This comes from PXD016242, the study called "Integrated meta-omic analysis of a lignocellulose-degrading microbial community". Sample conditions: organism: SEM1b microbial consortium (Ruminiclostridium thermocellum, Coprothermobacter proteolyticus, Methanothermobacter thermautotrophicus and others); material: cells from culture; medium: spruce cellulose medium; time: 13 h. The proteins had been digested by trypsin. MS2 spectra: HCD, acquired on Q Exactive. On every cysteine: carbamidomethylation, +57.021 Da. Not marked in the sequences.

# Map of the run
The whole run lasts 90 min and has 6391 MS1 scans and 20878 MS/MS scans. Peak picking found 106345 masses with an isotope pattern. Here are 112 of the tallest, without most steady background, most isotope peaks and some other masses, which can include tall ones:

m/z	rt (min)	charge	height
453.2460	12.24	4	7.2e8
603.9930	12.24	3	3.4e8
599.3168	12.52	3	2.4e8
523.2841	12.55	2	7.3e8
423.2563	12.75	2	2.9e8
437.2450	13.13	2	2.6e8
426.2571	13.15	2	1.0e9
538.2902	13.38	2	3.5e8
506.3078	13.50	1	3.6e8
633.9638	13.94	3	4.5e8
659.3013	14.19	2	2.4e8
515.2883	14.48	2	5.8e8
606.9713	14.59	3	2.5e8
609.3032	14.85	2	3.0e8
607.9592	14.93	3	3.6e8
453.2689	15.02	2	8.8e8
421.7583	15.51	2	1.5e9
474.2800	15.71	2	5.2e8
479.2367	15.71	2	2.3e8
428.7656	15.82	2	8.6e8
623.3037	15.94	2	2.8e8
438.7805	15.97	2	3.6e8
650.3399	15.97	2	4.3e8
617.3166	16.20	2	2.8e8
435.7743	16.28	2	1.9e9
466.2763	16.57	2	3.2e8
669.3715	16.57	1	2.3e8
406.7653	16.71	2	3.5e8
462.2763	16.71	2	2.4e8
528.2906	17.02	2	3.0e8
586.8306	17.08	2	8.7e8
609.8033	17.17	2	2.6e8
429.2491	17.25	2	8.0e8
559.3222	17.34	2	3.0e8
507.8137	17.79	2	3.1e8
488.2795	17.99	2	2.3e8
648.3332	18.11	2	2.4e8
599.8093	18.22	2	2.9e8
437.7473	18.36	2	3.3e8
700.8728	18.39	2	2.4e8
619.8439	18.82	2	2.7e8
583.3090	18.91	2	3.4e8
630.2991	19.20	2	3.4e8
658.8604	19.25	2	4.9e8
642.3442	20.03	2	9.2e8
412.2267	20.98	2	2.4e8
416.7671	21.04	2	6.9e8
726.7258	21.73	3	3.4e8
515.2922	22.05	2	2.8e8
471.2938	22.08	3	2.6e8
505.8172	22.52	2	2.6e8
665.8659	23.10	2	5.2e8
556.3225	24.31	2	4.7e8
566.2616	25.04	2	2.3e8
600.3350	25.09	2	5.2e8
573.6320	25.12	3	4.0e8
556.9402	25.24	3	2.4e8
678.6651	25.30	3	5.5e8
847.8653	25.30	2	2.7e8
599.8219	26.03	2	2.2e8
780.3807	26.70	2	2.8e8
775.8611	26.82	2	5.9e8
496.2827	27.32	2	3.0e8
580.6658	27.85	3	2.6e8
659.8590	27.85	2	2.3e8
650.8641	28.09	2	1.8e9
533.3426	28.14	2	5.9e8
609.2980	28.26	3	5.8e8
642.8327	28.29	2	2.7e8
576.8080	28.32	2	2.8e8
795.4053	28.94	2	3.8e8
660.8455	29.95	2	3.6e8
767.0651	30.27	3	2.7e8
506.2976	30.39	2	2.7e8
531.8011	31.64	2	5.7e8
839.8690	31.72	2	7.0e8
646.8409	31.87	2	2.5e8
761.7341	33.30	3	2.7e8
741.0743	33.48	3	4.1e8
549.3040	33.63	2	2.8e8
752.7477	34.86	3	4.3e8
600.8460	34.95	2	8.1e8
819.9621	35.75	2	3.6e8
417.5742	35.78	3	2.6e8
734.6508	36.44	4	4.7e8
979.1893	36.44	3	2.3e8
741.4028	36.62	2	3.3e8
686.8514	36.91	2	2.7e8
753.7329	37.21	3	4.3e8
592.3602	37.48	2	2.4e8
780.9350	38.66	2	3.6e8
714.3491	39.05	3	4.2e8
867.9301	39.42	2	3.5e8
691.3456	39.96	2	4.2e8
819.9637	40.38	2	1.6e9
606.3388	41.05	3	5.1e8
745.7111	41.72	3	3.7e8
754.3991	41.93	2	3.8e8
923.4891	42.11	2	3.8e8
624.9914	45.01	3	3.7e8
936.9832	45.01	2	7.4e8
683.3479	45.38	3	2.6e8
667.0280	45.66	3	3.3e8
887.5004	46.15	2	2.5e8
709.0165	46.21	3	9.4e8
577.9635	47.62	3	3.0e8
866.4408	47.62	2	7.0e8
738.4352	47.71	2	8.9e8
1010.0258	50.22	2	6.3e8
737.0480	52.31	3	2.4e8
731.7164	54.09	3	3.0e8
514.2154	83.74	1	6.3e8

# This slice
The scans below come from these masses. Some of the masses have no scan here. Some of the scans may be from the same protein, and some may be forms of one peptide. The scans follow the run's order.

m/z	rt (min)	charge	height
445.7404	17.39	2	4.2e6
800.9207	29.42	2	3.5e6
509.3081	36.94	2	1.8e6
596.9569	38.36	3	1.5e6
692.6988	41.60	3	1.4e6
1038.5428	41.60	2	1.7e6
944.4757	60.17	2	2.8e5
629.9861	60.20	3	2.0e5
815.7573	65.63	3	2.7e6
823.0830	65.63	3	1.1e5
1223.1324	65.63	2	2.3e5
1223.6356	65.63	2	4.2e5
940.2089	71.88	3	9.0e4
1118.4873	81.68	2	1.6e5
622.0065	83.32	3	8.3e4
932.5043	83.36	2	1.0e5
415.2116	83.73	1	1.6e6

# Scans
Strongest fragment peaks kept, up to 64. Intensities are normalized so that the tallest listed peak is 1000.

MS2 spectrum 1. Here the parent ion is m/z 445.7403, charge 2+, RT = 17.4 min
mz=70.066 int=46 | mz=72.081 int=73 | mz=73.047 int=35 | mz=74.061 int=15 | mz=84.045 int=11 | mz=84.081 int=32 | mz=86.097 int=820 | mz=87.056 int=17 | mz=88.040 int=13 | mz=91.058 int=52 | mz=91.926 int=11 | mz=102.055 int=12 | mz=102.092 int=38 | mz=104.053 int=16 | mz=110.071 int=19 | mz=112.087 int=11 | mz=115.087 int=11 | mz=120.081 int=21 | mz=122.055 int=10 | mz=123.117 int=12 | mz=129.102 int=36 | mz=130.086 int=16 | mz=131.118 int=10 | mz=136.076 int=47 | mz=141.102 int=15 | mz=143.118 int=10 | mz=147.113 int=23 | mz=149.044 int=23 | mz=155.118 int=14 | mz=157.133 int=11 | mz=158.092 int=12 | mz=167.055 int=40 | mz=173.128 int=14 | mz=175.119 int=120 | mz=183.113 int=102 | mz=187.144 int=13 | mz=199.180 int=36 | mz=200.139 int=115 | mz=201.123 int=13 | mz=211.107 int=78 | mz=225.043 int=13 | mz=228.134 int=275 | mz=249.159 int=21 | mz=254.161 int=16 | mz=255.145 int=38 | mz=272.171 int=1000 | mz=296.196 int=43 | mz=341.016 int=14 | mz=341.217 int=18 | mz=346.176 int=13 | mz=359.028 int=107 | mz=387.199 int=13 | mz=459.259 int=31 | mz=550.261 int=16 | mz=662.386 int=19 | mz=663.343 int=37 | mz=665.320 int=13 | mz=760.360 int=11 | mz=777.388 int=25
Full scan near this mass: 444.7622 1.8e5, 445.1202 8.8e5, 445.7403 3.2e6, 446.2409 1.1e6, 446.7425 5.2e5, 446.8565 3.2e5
Explained peaks: 272.171 is y2+, 86.097 is immonium L/I, 228.134 is b2+, 175.119 is y1+, 200.139 is a2+, 211.107 is b2-NH3+, 136.076 is immonium Y, 70.066 is immonium P, 255.145 is y2-NH3+, 663.343 is y5+, 777.388 is y6+, 341.217 is b3+, 87.056 is immonium N, 550.261 is y4+, 254.161 is y2-H2O+, 387.199 is y3+, 88.040 is immonium D, 158.092 is y1-NH3+, 760.360 is y6-NH3+, 112.087 is immonium R-NH3
First choice: LNLYDPR
Match confidence: good, 90%
Competing matches: INLYDPR (speculative, 10%)
These differ only by I and L, which have the same mass.
Protein: Putative glucose-1-phosphate adenylyltransferase (COPRO5265_1136, B5Y9J8, Coprothermobacter proteolyticus)

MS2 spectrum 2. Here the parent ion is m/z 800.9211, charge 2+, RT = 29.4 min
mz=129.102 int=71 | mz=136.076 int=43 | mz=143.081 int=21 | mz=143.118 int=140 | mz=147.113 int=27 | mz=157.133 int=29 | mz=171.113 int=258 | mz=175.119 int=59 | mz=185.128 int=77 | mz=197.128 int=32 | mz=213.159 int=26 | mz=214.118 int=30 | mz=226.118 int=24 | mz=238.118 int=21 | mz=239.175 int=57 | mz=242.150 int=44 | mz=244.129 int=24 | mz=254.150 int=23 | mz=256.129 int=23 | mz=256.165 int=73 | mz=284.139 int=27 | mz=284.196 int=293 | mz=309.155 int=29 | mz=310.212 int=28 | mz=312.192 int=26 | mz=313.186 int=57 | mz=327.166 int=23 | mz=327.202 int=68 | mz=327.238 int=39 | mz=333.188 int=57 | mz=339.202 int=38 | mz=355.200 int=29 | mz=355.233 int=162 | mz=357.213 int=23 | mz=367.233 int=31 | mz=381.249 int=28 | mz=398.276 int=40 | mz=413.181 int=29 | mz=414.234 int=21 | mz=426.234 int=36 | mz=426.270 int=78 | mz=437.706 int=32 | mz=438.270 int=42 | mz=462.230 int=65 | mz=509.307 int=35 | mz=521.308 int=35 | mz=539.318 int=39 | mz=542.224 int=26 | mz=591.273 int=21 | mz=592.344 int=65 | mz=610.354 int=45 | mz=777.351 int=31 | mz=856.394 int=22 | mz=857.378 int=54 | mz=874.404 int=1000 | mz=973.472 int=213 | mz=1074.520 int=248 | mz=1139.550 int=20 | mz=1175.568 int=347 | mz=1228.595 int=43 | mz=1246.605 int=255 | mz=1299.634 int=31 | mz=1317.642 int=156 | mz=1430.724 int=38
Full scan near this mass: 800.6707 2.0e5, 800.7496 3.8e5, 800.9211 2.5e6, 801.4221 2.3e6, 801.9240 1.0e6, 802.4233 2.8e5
Explained peaks: 874.404 is y7+, 1175.568 is y10+, 284.196 is b3+, 171.113 is b2+, 1246.605 is y11+, 1074.520 is y9+, 973.472 is y8+, 355.233 is b4+, 1317.642 is y12+, 143.118 is a2+, 426.270 is b5+, 185.128 is int(LA), 256.165 is int(LAA), 462.230 is y4+, 175.119 is y1+, 333.188 is y3+, 857.378 is y7-NH3+, 610.354 is b7-H2O+, 1228.595 is y11-H2O+, 398.276 is a5+, 327.238 is a4+, 1430.724 is y13+, 509.307 is b6-H2O+, 197.128 is int(VP), 437.706 is y7++, 777.351 is y6+, 1299.634 is y12-H2O+, 413.181 is int(PWE), 157.133 is int(LA-CO), 284.139 is int(PW), 542.224 is int(PWEE), 213.159 is int(VL), 226.118 is int(AAT-H2O), 244.129 is int(AAT), 357.213 is int(LAAT), 856.394 is y7-H2O+, 591.273 is y5+, 143.081 is int(AA)
First choice: AVLAATTVPWEEASR
Match confidence: firm, 99%
Competing matches: nothing close
Protein: Putative glucose-1-phosphate adenylyltransferase (COPRO5265_1136, B5Y9J8, Coprothermobacter proteolyticus)

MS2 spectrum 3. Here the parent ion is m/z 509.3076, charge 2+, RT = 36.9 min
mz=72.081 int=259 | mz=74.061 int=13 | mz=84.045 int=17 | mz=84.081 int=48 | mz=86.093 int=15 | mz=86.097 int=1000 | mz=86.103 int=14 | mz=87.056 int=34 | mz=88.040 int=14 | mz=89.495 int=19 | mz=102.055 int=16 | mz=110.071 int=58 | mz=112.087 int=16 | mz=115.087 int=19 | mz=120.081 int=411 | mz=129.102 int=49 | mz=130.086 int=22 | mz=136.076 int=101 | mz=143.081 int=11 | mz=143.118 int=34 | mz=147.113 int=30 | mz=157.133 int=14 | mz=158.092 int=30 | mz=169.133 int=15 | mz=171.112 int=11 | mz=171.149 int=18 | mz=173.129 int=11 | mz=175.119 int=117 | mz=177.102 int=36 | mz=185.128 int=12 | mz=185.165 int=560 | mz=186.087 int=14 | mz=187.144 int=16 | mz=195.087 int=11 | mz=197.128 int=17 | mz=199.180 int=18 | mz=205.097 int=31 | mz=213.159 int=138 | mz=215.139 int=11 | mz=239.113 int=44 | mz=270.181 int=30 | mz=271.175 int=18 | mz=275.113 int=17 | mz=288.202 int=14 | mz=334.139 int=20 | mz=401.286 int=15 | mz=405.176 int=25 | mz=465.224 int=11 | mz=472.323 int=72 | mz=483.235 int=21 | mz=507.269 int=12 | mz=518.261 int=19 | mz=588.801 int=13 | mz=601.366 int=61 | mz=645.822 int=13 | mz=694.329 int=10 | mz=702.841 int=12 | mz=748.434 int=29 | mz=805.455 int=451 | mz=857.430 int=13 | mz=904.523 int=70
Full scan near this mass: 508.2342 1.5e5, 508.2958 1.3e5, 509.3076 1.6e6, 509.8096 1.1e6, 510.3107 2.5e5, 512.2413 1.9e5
Explained peaks: 86.097 is immonium L/I, 185.165 is a2+, 805.455 is y7+, 120.081 is immonium F, 72.081 is immonium V, 213.159 is b2+, 175.119 is y1+, 472.323 is y4+, 904.523 is y8+, 601.366 is y5+, 177.102 is int(GF-CO), 205.097 is int(GF), 158.092 is y1-NH3+, 270.181 is b3+, 748.434 is y6+, 405.176 is int(GFEA), 334.139 is int(GFE), 271.175 is y2-NH3+, 84.045 is immonium E-H2O, 102.055 is immonium E, 112.087 is immonium R-NH3, 401.286 is y3+, 157.133 is int(AL-CO), 288.202 is y2+, 185.128 is int(AL)
First choice: IVGFEALLR
Match confidence: firm, 99%
Competing matches: nothing close
Protein: Diguanylate cyclase/phosphodiesterase with PAS/PAC sensor(S) (Cthe_0408, A3DCG7, Acetivibrio thermocellus)

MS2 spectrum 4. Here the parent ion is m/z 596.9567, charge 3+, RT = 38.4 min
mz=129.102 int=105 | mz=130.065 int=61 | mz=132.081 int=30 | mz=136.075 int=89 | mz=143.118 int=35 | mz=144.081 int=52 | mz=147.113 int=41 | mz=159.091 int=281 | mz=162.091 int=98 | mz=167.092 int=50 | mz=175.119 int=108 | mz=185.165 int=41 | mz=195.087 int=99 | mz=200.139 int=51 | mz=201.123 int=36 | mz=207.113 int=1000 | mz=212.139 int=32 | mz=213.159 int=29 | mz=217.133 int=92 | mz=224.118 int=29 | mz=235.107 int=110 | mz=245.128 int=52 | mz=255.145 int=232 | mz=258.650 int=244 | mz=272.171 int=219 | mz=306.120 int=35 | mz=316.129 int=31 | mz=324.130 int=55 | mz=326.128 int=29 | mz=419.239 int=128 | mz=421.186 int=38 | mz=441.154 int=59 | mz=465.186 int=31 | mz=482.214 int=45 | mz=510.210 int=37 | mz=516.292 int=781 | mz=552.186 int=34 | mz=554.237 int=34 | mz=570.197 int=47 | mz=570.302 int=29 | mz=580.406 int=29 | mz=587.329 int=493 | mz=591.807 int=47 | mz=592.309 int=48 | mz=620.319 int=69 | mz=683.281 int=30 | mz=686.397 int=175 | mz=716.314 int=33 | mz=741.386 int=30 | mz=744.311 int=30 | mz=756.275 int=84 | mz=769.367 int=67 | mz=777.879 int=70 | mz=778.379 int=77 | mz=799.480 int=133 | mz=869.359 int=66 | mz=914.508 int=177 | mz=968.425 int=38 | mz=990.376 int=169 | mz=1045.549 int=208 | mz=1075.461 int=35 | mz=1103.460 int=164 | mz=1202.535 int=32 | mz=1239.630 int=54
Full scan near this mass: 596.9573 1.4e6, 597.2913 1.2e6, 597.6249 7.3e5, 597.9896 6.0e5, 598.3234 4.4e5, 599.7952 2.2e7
Explained peaks: 207.113 is a2+, 516.292 is y4+, 587.329 is y5+, 159.091 is immonium W, 258.650 is y4++, 255.145 is y2-NH3+, 272.171 is y2+, 1045.549 is y9+, 914.508 is y8+, 686.397 is y6+, 990.376 is b8+, 1103.460 is b9+, 799.480 is y7+, 419.239 is y3+, 235.107 is b2+, 175.119 is y1+, 195.087 is int(GH), 217.133 is int(PF-CO), 778.379 is y13++ 13C, 777.879 is y13++, 620.319 is y11++, 769.367 is y13-NH3++, 441.154 is int(GHMD), 324.130 is int(EGH), 1239.630 is y11+, 245.128 is int(PF), 167.092 is int(GH-CO), 592.309 is y10++ 13C, 591.807 is y10++, 185.165 is int(LV-CO), 421.186 is b3+, 510.210 is int(WEGH), 306.120 is int(EGH-H2O), 1075.461 is a9+, 716.314 is a6+, 1202.535 is b10+, 316.129 is int(WE), 744.311 is b6+, 326.128 is int(GHM), 213.159 is int(LV), 570.302 is y5-NH3+
First choice: SFWEGHMDLVAPFPR
Match confidence: firm, 99%
Competing matches: nothing close
Protein: Putative glucose-1-phosphate adenylyltransferase (COPRO5265_1136, B5Y9J8, Coprothermobacter proteolyticus)

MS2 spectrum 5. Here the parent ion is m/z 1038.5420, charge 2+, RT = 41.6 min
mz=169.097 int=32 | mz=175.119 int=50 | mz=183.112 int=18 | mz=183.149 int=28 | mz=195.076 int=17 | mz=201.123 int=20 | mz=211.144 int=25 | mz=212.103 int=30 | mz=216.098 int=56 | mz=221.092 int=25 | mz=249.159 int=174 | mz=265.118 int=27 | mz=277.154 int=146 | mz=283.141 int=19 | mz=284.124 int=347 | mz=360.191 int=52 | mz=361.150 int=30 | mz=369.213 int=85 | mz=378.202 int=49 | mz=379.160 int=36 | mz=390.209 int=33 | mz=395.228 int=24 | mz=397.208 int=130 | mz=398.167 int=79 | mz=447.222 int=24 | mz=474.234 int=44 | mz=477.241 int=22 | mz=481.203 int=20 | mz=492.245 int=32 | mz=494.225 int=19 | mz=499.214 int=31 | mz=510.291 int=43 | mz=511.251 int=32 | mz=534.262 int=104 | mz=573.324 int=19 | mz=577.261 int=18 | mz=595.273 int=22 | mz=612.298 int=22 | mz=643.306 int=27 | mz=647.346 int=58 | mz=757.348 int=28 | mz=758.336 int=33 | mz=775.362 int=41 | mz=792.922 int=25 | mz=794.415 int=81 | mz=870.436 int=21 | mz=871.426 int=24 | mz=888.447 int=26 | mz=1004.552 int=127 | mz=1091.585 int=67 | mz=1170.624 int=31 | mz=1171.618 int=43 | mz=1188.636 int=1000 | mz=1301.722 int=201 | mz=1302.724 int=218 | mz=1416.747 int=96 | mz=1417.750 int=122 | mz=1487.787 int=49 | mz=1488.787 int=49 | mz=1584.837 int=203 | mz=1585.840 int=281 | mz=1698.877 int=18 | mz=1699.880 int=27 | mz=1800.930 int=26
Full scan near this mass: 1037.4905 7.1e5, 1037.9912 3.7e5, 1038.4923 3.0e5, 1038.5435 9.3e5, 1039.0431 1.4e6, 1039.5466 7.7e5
Explained peaks: 1188.636 is y12+, 284.124 is int(PAD), 1585.840 is y16+ 13C, 1302.724 is y13+ 13C, 1584.837 is y16+, 1301.722 is y13+, 249.159 is a2+, 277.154 is b2+, 397.208 is int(PADL), 1004.552 is y10+, 1417.750 is y14+ 13C, 534.262 is y6+, 1416.747 is y14+, 794.415 is y8+, 398.167 is int(NPAD), 1091.585 is y11+, 647.346 is y7+, 216.098 is int(TN), 360.191 is b3-H2O+, 175.119 is y1+, 378.202 is b3+, 1488.787 is y15+ 13C, 1487.787 is y15+, 474.234 is b4-H2O+, 1171.618 is y12-NH3+, 775.362 is b7+, 379.160 is int(YTN), 758.336 is b7-NH3+, 390.209 is y4+, 492.245 is b4+, 169.097 is int(PA), 1170.624 is y12-H2O+, 212.103 is int(NP), 361.150 is int(YTN-H2O), 757.348 is b7-H2O+, 183.149 is int(LP-CO), 265.118 is int(YT), 643.306 is b6-NH3+, 1699.880 is y17+ 13C, 888.447 is b8+, 792.922 is y16++, 211.144 is int(LP), 395.228 is int(LPSP), 871.426 is b8-NH3+, 477.241 is y5+, 870.436 is b8-H2O+, 283.141 is int(NPA), 1698.877 is y17+
First choice: IYTNPADLPSPIFLGSGSAR
Match confidence: firm, 99%
Competing matches: nothing close
Protein: Putative glucose-1-phosphate adenylyltransferase (COPRO5265_1136, B5Y9J8, Coprothermobacter proteolyticus)

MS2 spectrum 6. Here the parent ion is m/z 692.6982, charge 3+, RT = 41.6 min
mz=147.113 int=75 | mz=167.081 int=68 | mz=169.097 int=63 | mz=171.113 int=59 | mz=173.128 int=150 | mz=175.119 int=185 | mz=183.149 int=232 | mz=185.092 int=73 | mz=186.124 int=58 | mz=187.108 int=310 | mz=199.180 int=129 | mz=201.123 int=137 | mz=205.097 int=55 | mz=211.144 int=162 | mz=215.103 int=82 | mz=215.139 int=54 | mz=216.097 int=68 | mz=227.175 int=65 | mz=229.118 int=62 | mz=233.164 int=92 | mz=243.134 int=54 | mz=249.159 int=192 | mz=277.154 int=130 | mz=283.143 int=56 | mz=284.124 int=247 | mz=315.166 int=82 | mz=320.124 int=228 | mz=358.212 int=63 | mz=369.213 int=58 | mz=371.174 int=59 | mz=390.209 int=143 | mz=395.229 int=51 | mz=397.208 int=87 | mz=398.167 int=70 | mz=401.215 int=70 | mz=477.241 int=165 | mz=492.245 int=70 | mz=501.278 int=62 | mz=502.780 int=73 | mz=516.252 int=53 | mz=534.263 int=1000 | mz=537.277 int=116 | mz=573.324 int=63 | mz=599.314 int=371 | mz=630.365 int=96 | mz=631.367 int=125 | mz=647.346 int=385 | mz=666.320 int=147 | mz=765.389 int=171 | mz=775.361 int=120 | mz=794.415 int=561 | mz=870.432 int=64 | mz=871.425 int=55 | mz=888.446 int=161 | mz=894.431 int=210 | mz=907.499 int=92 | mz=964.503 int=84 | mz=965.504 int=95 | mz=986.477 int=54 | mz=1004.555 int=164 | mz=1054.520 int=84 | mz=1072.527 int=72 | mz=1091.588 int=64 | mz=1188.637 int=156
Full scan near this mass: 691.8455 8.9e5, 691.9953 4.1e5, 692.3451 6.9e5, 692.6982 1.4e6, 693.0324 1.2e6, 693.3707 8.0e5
The same neutral mass as scan 5, in a different charge state and at about the same time. The peaks in common include that scan's y4+, y5+, y6+, y7+, y8+, y10+, y11+ and y12+.
Explained peaks: 534.263 is y6+, 794.415 is y8+, 647.346 is y7+, 284.124 is int(PAD), 183.149 is int(LP-CO), 249.159 is a2+, 175.119 is y1+, 477.241 is y5+, 1004.555 is y10+, 211.144 is int(LP), 888.446 is b8+, 1188.637 is y12+, 390.209 is y4+, 201.123 is int(DL-CO), 277.154 is b2+, 775.361 is b7+, 907.499 is y9+, 397.208 is int(PADL), 1054.520 is b10-H2O+, 315.166 is int(LGSG), 185.092 is int(PS), 502.780 is y10++, 1072.527 is b10+, 492.245 is b4+, 398.167 is int(NPAD), 216.097 is int(TN), 167.081 is int(PS-H2O), 1091.588 is y11+, 870.432 is b8-H2O+, 358.212 is int(PIF), 169.097 is int(PA), 229.118 is int(DL), 171.113 is int(LG), 871.425 is b8-NH3+, 516.252 is y6-H2O+, 395.229 is int(LPSP)
First choice: IYTNPADLPSPIFLGSGSAR
Match confidence: firm, 99%
Competing matches: nothing close
Protein: Putative glucose-1-phosphate adenylyltransferase (COPRO5265_1136, B5Y9J8, Coprothermobacter proteolyticus)

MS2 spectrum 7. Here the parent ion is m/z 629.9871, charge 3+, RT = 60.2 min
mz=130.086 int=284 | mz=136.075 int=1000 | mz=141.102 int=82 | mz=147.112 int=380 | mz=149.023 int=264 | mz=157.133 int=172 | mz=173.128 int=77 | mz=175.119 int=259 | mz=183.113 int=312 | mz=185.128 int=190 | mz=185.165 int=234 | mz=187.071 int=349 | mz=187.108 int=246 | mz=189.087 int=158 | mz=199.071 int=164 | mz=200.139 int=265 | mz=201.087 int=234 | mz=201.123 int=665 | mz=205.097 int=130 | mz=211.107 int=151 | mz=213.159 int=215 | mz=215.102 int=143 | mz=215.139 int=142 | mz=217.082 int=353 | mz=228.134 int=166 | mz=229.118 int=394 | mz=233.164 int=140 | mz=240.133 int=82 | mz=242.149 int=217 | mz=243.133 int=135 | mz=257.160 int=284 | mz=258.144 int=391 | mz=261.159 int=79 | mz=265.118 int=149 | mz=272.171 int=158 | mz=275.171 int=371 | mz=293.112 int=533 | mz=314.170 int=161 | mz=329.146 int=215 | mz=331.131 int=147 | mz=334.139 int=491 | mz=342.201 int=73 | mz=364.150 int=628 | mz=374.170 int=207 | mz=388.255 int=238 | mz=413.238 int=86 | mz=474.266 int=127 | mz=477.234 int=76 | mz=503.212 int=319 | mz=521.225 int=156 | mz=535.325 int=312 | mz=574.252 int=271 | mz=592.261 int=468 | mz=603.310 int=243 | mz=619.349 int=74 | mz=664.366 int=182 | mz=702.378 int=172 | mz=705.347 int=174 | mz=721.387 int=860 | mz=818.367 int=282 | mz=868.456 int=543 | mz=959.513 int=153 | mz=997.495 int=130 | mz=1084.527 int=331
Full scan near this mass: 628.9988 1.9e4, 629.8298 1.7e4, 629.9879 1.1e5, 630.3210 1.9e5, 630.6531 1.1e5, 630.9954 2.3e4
Explained peaks: 136.075 is immonium Y, 721.387 is y6+, 201.123 is a2+, 364.150 is int(YEA), 868.456 is y7+, 293.112 is int(YE), 334.139 is int(EFG), 592.261 is b5+, 229.118 is b2+, 258.144 is y2-NH3+, 147.112 is y1+, 275.171 is y2+, 217.082 is int(SE), 187.071 is int(GE), 1084.527 is y9+, 503.212 is b4-H2O+, 535.325 is y4+, 130.086 is y1-NH3+, 257.160 is y2-H2O+, 574.252 is b5-H2O+, 187.108 is int(VS), 388.255 is y3+, 201.087 is int(EA), 185.165 is int(IV-CO), 242.149 is int(LQ), 213.159 is int(IV), 374.170 is b3-H2O+, 185.128 is int(AI), 664.366 is y5+, 705.347 is b6+, 157.133 is int(AI-CO), 199.071 is int(SE-H2O), 314.170 is int(EAI), 189.087 is int(SE-CO), 521.225 is b4+, 211.107 is b2-H2O+, 265.118 is int(YE-CO), 233.164 is int(FL-CO), 997.495 is y8+, 205.097 is int(FG), 413.238 is int(EAIV), 261.159 is int(FL), 477.234 is int(YEAI)
First choice: EVYEAIVSEFGEFLQK
Match confidence: firm, 99%
Competing matches: nothing close
Protein: sulfate adenylyltransferase (Cthe_2537, A3DIG0, Acetivibrio thermocellus)

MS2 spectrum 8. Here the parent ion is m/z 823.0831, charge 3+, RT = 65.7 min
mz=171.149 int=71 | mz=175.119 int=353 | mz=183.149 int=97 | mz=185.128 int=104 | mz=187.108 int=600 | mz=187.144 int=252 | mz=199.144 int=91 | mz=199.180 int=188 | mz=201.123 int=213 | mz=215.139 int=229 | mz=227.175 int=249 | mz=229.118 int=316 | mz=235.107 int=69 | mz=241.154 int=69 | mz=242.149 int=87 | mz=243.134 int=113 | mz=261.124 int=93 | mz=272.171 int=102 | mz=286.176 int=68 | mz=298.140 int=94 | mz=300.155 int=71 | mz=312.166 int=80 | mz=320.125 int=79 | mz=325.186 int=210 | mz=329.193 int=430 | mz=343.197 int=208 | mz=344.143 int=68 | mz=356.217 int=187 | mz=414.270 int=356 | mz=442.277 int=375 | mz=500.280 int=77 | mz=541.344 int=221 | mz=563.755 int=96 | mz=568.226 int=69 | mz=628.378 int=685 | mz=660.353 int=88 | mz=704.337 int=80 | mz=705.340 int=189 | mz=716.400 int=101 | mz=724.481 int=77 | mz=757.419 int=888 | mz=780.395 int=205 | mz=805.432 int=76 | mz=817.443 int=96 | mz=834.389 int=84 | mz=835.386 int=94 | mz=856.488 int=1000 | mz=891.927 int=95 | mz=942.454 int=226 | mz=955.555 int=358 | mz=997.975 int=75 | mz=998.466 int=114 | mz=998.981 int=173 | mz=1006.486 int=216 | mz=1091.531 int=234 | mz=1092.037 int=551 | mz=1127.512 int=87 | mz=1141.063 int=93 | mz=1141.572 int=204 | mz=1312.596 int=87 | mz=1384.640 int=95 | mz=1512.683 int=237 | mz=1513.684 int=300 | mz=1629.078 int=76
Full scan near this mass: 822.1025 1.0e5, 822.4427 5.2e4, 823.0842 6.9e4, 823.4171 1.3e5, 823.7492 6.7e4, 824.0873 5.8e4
Explained peaks: 856.488 is y8+, 757.419 is y7+, 628.378 is y6+, 187.108 is b2+, 1092.037 is y20++ 13C, 329.193 is y3+, 442.277 is y4+, 955.555 is y9+, 175.119 is y1+, 229.118 is int(ID), 1513.684 is b14+ 13C, 1512.683 is b14+, 1091.531 is y20++, 942.454 is y17++, 541.344 is y5+, 1006.486 is y18++, 201.123 is int(ID-CO), 325.186 is b4-H2O+, 343.197 is b4+, 1141.572 is y21++ 13C, 272.171 is y2+, 891.927 is y16++, 1141.063 is y21++, 199.144 is int(VV), 242.149 is int(LQ), 1312.596 is b12+, 312.166 is y3-NH3+, 704.337 is y13++, 997.975 is y18-NH3++, 171.149 is int(VV-CO), 300.155 is int(AEV), 286.176 is b3+
First choice: SVVGLQTFIDDDAEVVESVIGPR, carrying a sodium ion in place of a proton (+21.982 Da) at an undetermined site
Match confidence: good, 90%
Competing matches: nothing close
Protein: Putative glucose-1-phosphate adenylyltransferase (COPRO5265_1136, B5Y9J8, Coprothermobacter proteolyticus)

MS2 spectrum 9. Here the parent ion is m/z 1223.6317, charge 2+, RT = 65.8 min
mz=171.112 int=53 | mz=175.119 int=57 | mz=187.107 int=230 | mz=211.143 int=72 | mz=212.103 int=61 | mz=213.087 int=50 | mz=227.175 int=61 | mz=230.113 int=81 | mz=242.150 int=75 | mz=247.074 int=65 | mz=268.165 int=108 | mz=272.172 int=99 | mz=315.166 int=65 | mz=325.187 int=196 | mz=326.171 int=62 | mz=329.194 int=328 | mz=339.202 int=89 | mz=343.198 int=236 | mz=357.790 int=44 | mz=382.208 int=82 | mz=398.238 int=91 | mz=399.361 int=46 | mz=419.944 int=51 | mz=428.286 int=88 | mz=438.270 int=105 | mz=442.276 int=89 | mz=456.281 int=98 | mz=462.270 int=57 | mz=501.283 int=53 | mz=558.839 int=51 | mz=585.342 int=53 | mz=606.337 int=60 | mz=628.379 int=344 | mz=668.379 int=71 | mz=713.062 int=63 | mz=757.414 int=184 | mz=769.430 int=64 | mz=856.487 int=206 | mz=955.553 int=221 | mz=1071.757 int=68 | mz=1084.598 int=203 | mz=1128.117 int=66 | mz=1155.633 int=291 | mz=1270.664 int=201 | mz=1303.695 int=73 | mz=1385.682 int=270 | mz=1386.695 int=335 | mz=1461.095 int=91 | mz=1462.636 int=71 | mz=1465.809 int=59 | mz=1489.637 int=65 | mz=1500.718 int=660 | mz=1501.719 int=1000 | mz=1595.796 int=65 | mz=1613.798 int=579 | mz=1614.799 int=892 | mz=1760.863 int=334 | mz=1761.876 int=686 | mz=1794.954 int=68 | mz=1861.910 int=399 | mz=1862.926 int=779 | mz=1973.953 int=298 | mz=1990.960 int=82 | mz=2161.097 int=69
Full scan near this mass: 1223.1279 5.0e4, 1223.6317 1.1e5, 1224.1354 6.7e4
Explained peaks: 1501.719 is y14+ 13C, 1614.799 is y15+ 13C, 1862.926 is y17+ 13C, 1761.876 is y16+ 13C, 1500.718 is y14+, 1613.798 is y15+, 1861.910 is y17+, 628.379 is y6+, 1386.695 is y13+ 13C, 1760.863 is y16+, 329.194 is y3+, 1155.633 is y11+, 1385.682 is y13+, 343.198 is b4+, 187.107 is b2+, 955.553 is y9+, 856.487 is y8+, 1084.598 is y10+, 1270.664 is y12+, 325.187 is b4-H2O+, 757.414 is y7+, 268.165 is b3-H2O+, 438.270 is b5-H2O+, 272.172 is y2+, 456.281 is b5+, 398.238 is int(VGLQ), 442.276 is y4+, 428.286 is a5+, 230.113 is int(QT), 242.150 is int(LQ), 1595.796 is y15-H2O+, 212.103 is int(QT-H2O), 175.119 is y1+, 171.112 is int(GL)
First choice: SVVGLQTFIDDDAEVVESVIGPR picked at isotope +1
Match confidence: good, 95%
Competing matches: nothing close
Protein: Putative glucose-1-phosphate adenylyltransferase (COPRO5265_1136, B5Y9J8, Coprothermobacter proteolyticus)

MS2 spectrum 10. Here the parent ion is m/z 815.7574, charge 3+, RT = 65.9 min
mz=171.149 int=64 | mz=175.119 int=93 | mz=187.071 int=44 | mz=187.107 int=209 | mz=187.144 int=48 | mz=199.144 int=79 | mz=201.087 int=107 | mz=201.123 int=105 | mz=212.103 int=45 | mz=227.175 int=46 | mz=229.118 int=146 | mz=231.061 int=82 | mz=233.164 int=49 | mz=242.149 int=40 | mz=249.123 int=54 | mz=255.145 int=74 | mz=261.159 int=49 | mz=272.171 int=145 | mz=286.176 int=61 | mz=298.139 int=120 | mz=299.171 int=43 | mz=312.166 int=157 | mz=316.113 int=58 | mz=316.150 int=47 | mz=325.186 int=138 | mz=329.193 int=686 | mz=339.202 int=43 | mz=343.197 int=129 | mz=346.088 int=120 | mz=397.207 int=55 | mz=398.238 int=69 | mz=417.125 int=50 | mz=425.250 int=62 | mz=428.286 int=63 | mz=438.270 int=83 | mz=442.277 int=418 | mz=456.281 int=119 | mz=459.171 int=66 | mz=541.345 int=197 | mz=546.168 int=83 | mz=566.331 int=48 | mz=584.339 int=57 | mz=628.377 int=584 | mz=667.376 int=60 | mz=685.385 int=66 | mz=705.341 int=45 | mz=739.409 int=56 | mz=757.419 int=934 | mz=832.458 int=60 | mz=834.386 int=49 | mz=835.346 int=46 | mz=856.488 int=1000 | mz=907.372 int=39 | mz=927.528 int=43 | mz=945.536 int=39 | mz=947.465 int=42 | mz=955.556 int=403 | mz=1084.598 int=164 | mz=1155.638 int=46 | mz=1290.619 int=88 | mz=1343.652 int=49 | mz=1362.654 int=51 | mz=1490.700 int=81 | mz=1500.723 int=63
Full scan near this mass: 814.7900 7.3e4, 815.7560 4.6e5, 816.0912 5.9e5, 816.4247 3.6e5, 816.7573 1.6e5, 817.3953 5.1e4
Against scan 8, this peptide measures about 21.98 Da lighter. Shared peaks include that scan's y2+, y3+, y4+, y5+, y6+, y7+, y8+ and y9+. Shifted by that mass: scan 8's b12+ to 1290.619, b14+ to 1490.700.
Explained peaks: 856.488 is y8+, 757.419 is y7+, 329.193 is y3+, 628.377 is y6+, 442.277 is y4+, 955.556 is y9+, 187.107 is b2+, 541.345 is y5+, 1084.598 is y10+, 312.166 is y3-NH3+, 229.118 is int(ID), 272.171 is y2+, 325.186 is b4-H2O+, 343.197 is b4+, 346.088 is int(DDD), 298.139 is int(VES-H2O), 456.281 is b5+, 201.087 is int(AE), 201.123 is int(ID-CO), 175.119 is y1+, 1290.619 is b12+, 438.270 is b5-H2O+, 231.061 is int(DD), 1490.700 is b14+, 199.144 is int(VV), 255.145 is y2-NH3+, 398.238 is int(VGLQ), 685.385 is b7+, 459.171 is int(IDDD), 171.149 is int(VV-CO), 428.286 is a5+, 1500.723 is y14+, 425.250 is y4-NH3+, 286.176 is b3+, 667.376 is b7-H2O+, 832.458 is b8+, 316.113 is int(DAE), 584.339 is b6+, 739.409 is y7-H2O+, 249.123 is int(TF), 417.125 is int(DDDA), 261.159 is int(FI), 1343.652 is b13-H2O+, 233.164 is int(FI-CO), 566.331 is b6-H2O+, 316.150 is int(VES), 1155.638 is y11+, 187.071 is int(DA), 299.171 is int(GLQ), 927.528 is b9-H2O+, 242.149 is int(LQ), 945.536 is b9+
First choice: SVVGLQTFIDDDAEVVESVIGPR
Match confidence: firm, 99%
Competing matches: nothing close
Protein: Putative glucose-1-phosphate adenylyltransferase (COPRO5265_1136, B5Y9J8, Coprothermobacter proteolyticus)

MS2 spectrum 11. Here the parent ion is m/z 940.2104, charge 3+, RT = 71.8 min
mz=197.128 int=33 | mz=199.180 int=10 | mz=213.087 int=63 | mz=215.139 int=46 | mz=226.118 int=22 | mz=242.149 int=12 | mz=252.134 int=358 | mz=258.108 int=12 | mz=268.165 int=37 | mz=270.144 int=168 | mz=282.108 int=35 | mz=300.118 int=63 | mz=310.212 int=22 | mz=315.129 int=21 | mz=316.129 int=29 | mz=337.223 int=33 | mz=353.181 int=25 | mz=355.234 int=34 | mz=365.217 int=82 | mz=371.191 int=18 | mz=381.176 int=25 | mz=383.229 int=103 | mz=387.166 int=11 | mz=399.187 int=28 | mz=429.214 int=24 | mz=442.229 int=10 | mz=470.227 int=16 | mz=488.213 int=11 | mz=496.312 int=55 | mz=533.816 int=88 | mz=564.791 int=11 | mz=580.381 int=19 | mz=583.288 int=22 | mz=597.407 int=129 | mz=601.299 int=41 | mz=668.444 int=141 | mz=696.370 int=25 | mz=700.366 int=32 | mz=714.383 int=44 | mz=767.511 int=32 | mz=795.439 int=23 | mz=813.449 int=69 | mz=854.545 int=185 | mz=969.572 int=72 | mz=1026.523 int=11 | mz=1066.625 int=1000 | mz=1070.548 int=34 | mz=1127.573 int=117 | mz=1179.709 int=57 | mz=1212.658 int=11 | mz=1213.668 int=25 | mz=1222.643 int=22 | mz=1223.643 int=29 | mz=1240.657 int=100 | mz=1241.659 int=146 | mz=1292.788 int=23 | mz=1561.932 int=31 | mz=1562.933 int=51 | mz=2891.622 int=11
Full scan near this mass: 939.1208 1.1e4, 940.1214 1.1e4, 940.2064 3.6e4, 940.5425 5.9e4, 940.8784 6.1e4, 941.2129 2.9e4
Explained peaks: no assignments
First choice: not identified

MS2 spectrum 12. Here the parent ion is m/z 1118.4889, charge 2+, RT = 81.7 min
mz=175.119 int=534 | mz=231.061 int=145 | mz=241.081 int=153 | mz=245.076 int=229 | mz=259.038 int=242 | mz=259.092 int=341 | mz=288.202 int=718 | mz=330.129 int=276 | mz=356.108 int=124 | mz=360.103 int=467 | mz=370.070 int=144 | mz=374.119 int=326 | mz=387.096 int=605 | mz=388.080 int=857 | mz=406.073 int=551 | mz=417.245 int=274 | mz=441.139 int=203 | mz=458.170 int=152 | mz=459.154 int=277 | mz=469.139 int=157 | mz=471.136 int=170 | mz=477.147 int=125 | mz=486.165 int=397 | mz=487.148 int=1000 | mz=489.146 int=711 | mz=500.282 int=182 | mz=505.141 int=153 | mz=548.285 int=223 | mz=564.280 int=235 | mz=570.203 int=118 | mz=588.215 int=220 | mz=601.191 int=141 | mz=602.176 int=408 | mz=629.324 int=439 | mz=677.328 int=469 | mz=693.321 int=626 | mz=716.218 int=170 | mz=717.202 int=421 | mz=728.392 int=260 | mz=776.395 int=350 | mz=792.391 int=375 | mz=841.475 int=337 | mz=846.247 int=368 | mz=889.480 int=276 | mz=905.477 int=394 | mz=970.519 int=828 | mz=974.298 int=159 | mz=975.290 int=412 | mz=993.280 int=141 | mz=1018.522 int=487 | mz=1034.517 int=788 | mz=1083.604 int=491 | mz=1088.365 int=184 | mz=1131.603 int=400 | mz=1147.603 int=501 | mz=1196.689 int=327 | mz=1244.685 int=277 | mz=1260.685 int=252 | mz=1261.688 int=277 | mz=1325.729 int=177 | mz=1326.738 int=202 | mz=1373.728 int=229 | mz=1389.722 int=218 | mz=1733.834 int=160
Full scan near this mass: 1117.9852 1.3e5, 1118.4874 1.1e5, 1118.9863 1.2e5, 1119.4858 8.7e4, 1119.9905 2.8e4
Explained peaks: no assignments
First choice: no peptide assigned

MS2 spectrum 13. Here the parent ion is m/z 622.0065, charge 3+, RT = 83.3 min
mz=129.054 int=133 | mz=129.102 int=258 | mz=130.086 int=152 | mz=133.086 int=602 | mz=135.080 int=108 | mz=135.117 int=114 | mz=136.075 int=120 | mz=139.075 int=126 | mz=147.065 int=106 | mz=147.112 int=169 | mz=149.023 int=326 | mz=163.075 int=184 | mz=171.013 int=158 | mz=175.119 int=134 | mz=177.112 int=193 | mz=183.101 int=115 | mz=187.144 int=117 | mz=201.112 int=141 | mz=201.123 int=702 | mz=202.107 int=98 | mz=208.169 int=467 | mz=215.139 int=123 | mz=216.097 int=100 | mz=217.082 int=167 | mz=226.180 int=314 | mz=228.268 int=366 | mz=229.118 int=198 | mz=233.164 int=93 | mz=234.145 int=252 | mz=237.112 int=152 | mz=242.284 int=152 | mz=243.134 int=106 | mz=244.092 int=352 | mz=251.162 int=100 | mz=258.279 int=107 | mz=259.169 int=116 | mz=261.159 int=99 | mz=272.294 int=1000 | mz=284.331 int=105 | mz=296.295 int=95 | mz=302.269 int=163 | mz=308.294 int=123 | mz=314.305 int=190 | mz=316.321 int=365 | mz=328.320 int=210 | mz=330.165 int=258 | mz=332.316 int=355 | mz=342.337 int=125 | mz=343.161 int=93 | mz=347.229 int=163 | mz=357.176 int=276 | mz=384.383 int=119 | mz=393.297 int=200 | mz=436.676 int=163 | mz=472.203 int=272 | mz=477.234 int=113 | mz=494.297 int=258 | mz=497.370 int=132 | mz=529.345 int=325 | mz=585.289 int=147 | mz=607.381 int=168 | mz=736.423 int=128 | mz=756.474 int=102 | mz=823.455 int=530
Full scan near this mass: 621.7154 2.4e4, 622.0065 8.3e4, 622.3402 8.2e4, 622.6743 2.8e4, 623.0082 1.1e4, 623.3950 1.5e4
Explained peaks: 201.123 is a2+, 823.455 is y7+, 357.176 is int(LNE), 472.203 is b4+, 494.297 is y4+, 330.165 is int(ISE), 129.102 is y1-H2O+, 234.145 is y2+, 229.118 is b2+, 147.112 is y1+, 607.381 is y5+, 347.229 is y3+, 130.086 is y1-NH3+, 585.289 is b5+, 736.423 is y6+, 477.234 is int(SEIF), 343.161 is b3+
First choice: DLNEILETISEIFLSK
Match confidence: firm, 99%
Competing matches: nothing close
Protein: TldD/PmbA family (COPRO5265_1275, B5Y9Y1, Coprothermobacter proteolyticus)

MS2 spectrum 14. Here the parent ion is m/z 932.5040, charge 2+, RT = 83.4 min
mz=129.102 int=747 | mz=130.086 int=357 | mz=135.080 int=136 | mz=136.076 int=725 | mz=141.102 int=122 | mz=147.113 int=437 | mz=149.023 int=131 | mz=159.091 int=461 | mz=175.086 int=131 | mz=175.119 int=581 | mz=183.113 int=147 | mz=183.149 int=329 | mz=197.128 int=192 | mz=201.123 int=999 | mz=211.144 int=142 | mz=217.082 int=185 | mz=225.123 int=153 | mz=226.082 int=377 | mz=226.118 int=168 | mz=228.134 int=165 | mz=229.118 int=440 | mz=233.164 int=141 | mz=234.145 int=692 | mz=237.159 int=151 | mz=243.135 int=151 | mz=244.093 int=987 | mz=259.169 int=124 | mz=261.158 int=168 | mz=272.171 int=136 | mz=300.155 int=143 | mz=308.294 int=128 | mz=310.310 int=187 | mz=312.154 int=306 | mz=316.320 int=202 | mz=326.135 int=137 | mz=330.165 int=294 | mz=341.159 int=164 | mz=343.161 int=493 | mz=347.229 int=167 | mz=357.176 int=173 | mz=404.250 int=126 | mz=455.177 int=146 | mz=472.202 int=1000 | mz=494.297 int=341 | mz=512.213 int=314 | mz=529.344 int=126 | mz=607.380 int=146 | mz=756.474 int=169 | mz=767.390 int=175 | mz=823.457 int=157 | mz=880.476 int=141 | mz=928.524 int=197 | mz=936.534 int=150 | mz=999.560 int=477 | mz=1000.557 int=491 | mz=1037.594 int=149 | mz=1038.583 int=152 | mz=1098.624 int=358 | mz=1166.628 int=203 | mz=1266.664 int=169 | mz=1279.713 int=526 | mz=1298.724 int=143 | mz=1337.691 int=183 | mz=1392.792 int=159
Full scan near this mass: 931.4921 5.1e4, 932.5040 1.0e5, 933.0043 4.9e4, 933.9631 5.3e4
Same neutral mass as scan 13, at another charge and at about the same time. The peaks in common include that scan's b3+, b4+, y1+, y2+, y3+, y4+, y5+ and y7+.
Explained peaks: 472.202 is b4+, 201.123 is a2+, 129.102 is y1-H2O+, 234.145 is y2+, 1279.713 is y11+, 343.161 is b3+, 229.118 is b2+, 147.113 is y1+, 130.086 is y1-NH3+, 494.297 is y4+, 312.154 is int(ISE-H2O), 330.165 is int(ISE), 1166.628 is y10+, 357.176 is int(LNE), 347.229 is y3+, 1392.792 is y12+, 823.457 is y7+, 936.534 is y8+, 1037.594 is y9+, 455.177 is b4-NH3+, 607.380 is y5+, 326.135 is b3-NH3+
First choice: DLNEILETISEIFLSK
Match confidence: firm, 99%
Competing matches: nothing close
Protein: TldD/PmbA family (COPRO5265_1275, B5Y9Y1, Coprothermobacter proteolyticus)

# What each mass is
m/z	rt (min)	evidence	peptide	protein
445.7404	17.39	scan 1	LNLYDPR	Putative glucose-1-phosphate adenylyltransferase (B5Y9J8)
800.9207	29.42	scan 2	AVLAATTVPWEEASR	Putative glucose-1-phosphate adenylyltransferase (B5Y9J8)
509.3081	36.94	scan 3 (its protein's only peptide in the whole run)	IVGFEALLR	Diguanylate cyclase/phosphodiesterase with PAS/PAC sensor(S) (A3DCG7) (rests on one peptide)
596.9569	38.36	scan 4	SFWEGHMDLVAPFPR	Putative glucose-1-phosphate adenylyltransferase (B5Y9J8)
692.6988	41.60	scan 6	IYTNPADLPSPIFLGSGSAR	Putative glucose-1-phosphate adenylyltransferase (B5Y9J8)
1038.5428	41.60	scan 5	IYTNPADLPSPIFLGSGSAR	Putative glucose-1-phosphate adenylyltransferase (B5Y9J8)
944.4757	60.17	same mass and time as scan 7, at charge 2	EVYEAIVSEFGEFLQK	sulfate adenylyltransferase (A3DIG0)
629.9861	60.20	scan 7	EVYEAIVSEFGEFLQK	sulfate adenylyltransferase (A3DIG0)
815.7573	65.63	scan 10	SVVGLQTFIDDDAEVVESVIGPR	Putative glucose-1-phosphate adenylyltransferase (B5Y9J8)
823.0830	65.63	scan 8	SVVGLQTFIDDDAEVVESVIGPR plus a sodium ion in place of a proton (+21.982 Da), site not determined	Putative glucose-1-phosphate adenylyltransferase (B5Y9J8)
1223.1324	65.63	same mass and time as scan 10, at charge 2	SVVGLQTFIDDDAEVVESVIGPR	Putative glucose-1-phosphate adenylyltransferase (B5Y9J8)
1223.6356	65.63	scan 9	SVVGLQTFIDDDAEVVESVIGPR picked at isotope +1	Putative glucose-1-phosphate adenylyltransferase (B5Y9J8)
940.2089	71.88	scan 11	no label	-
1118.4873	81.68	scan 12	no label	-
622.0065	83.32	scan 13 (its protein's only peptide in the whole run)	DLNEILETISEIFLSK	TldD/PmbA family (B5Y9Y1) (rests on one peptide)
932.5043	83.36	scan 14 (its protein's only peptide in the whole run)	DLNEILETISEIFLSK	TldD/PmbA family (B5Y9Y1) (rests on one peptide)
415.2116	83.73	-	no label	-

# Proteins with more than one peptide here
- Scans 1, 2, 4, 5, 6, 8, 9 and 10: 5 peptides of Putative glucose-1-phosphate adenylyltransferase (COPRO5265_1136, B5Y9J8, Coprothermobacter proteolyticus). These scans cover residues 141-155, 243-264, 267-286 and 303-325 of its 410 residues.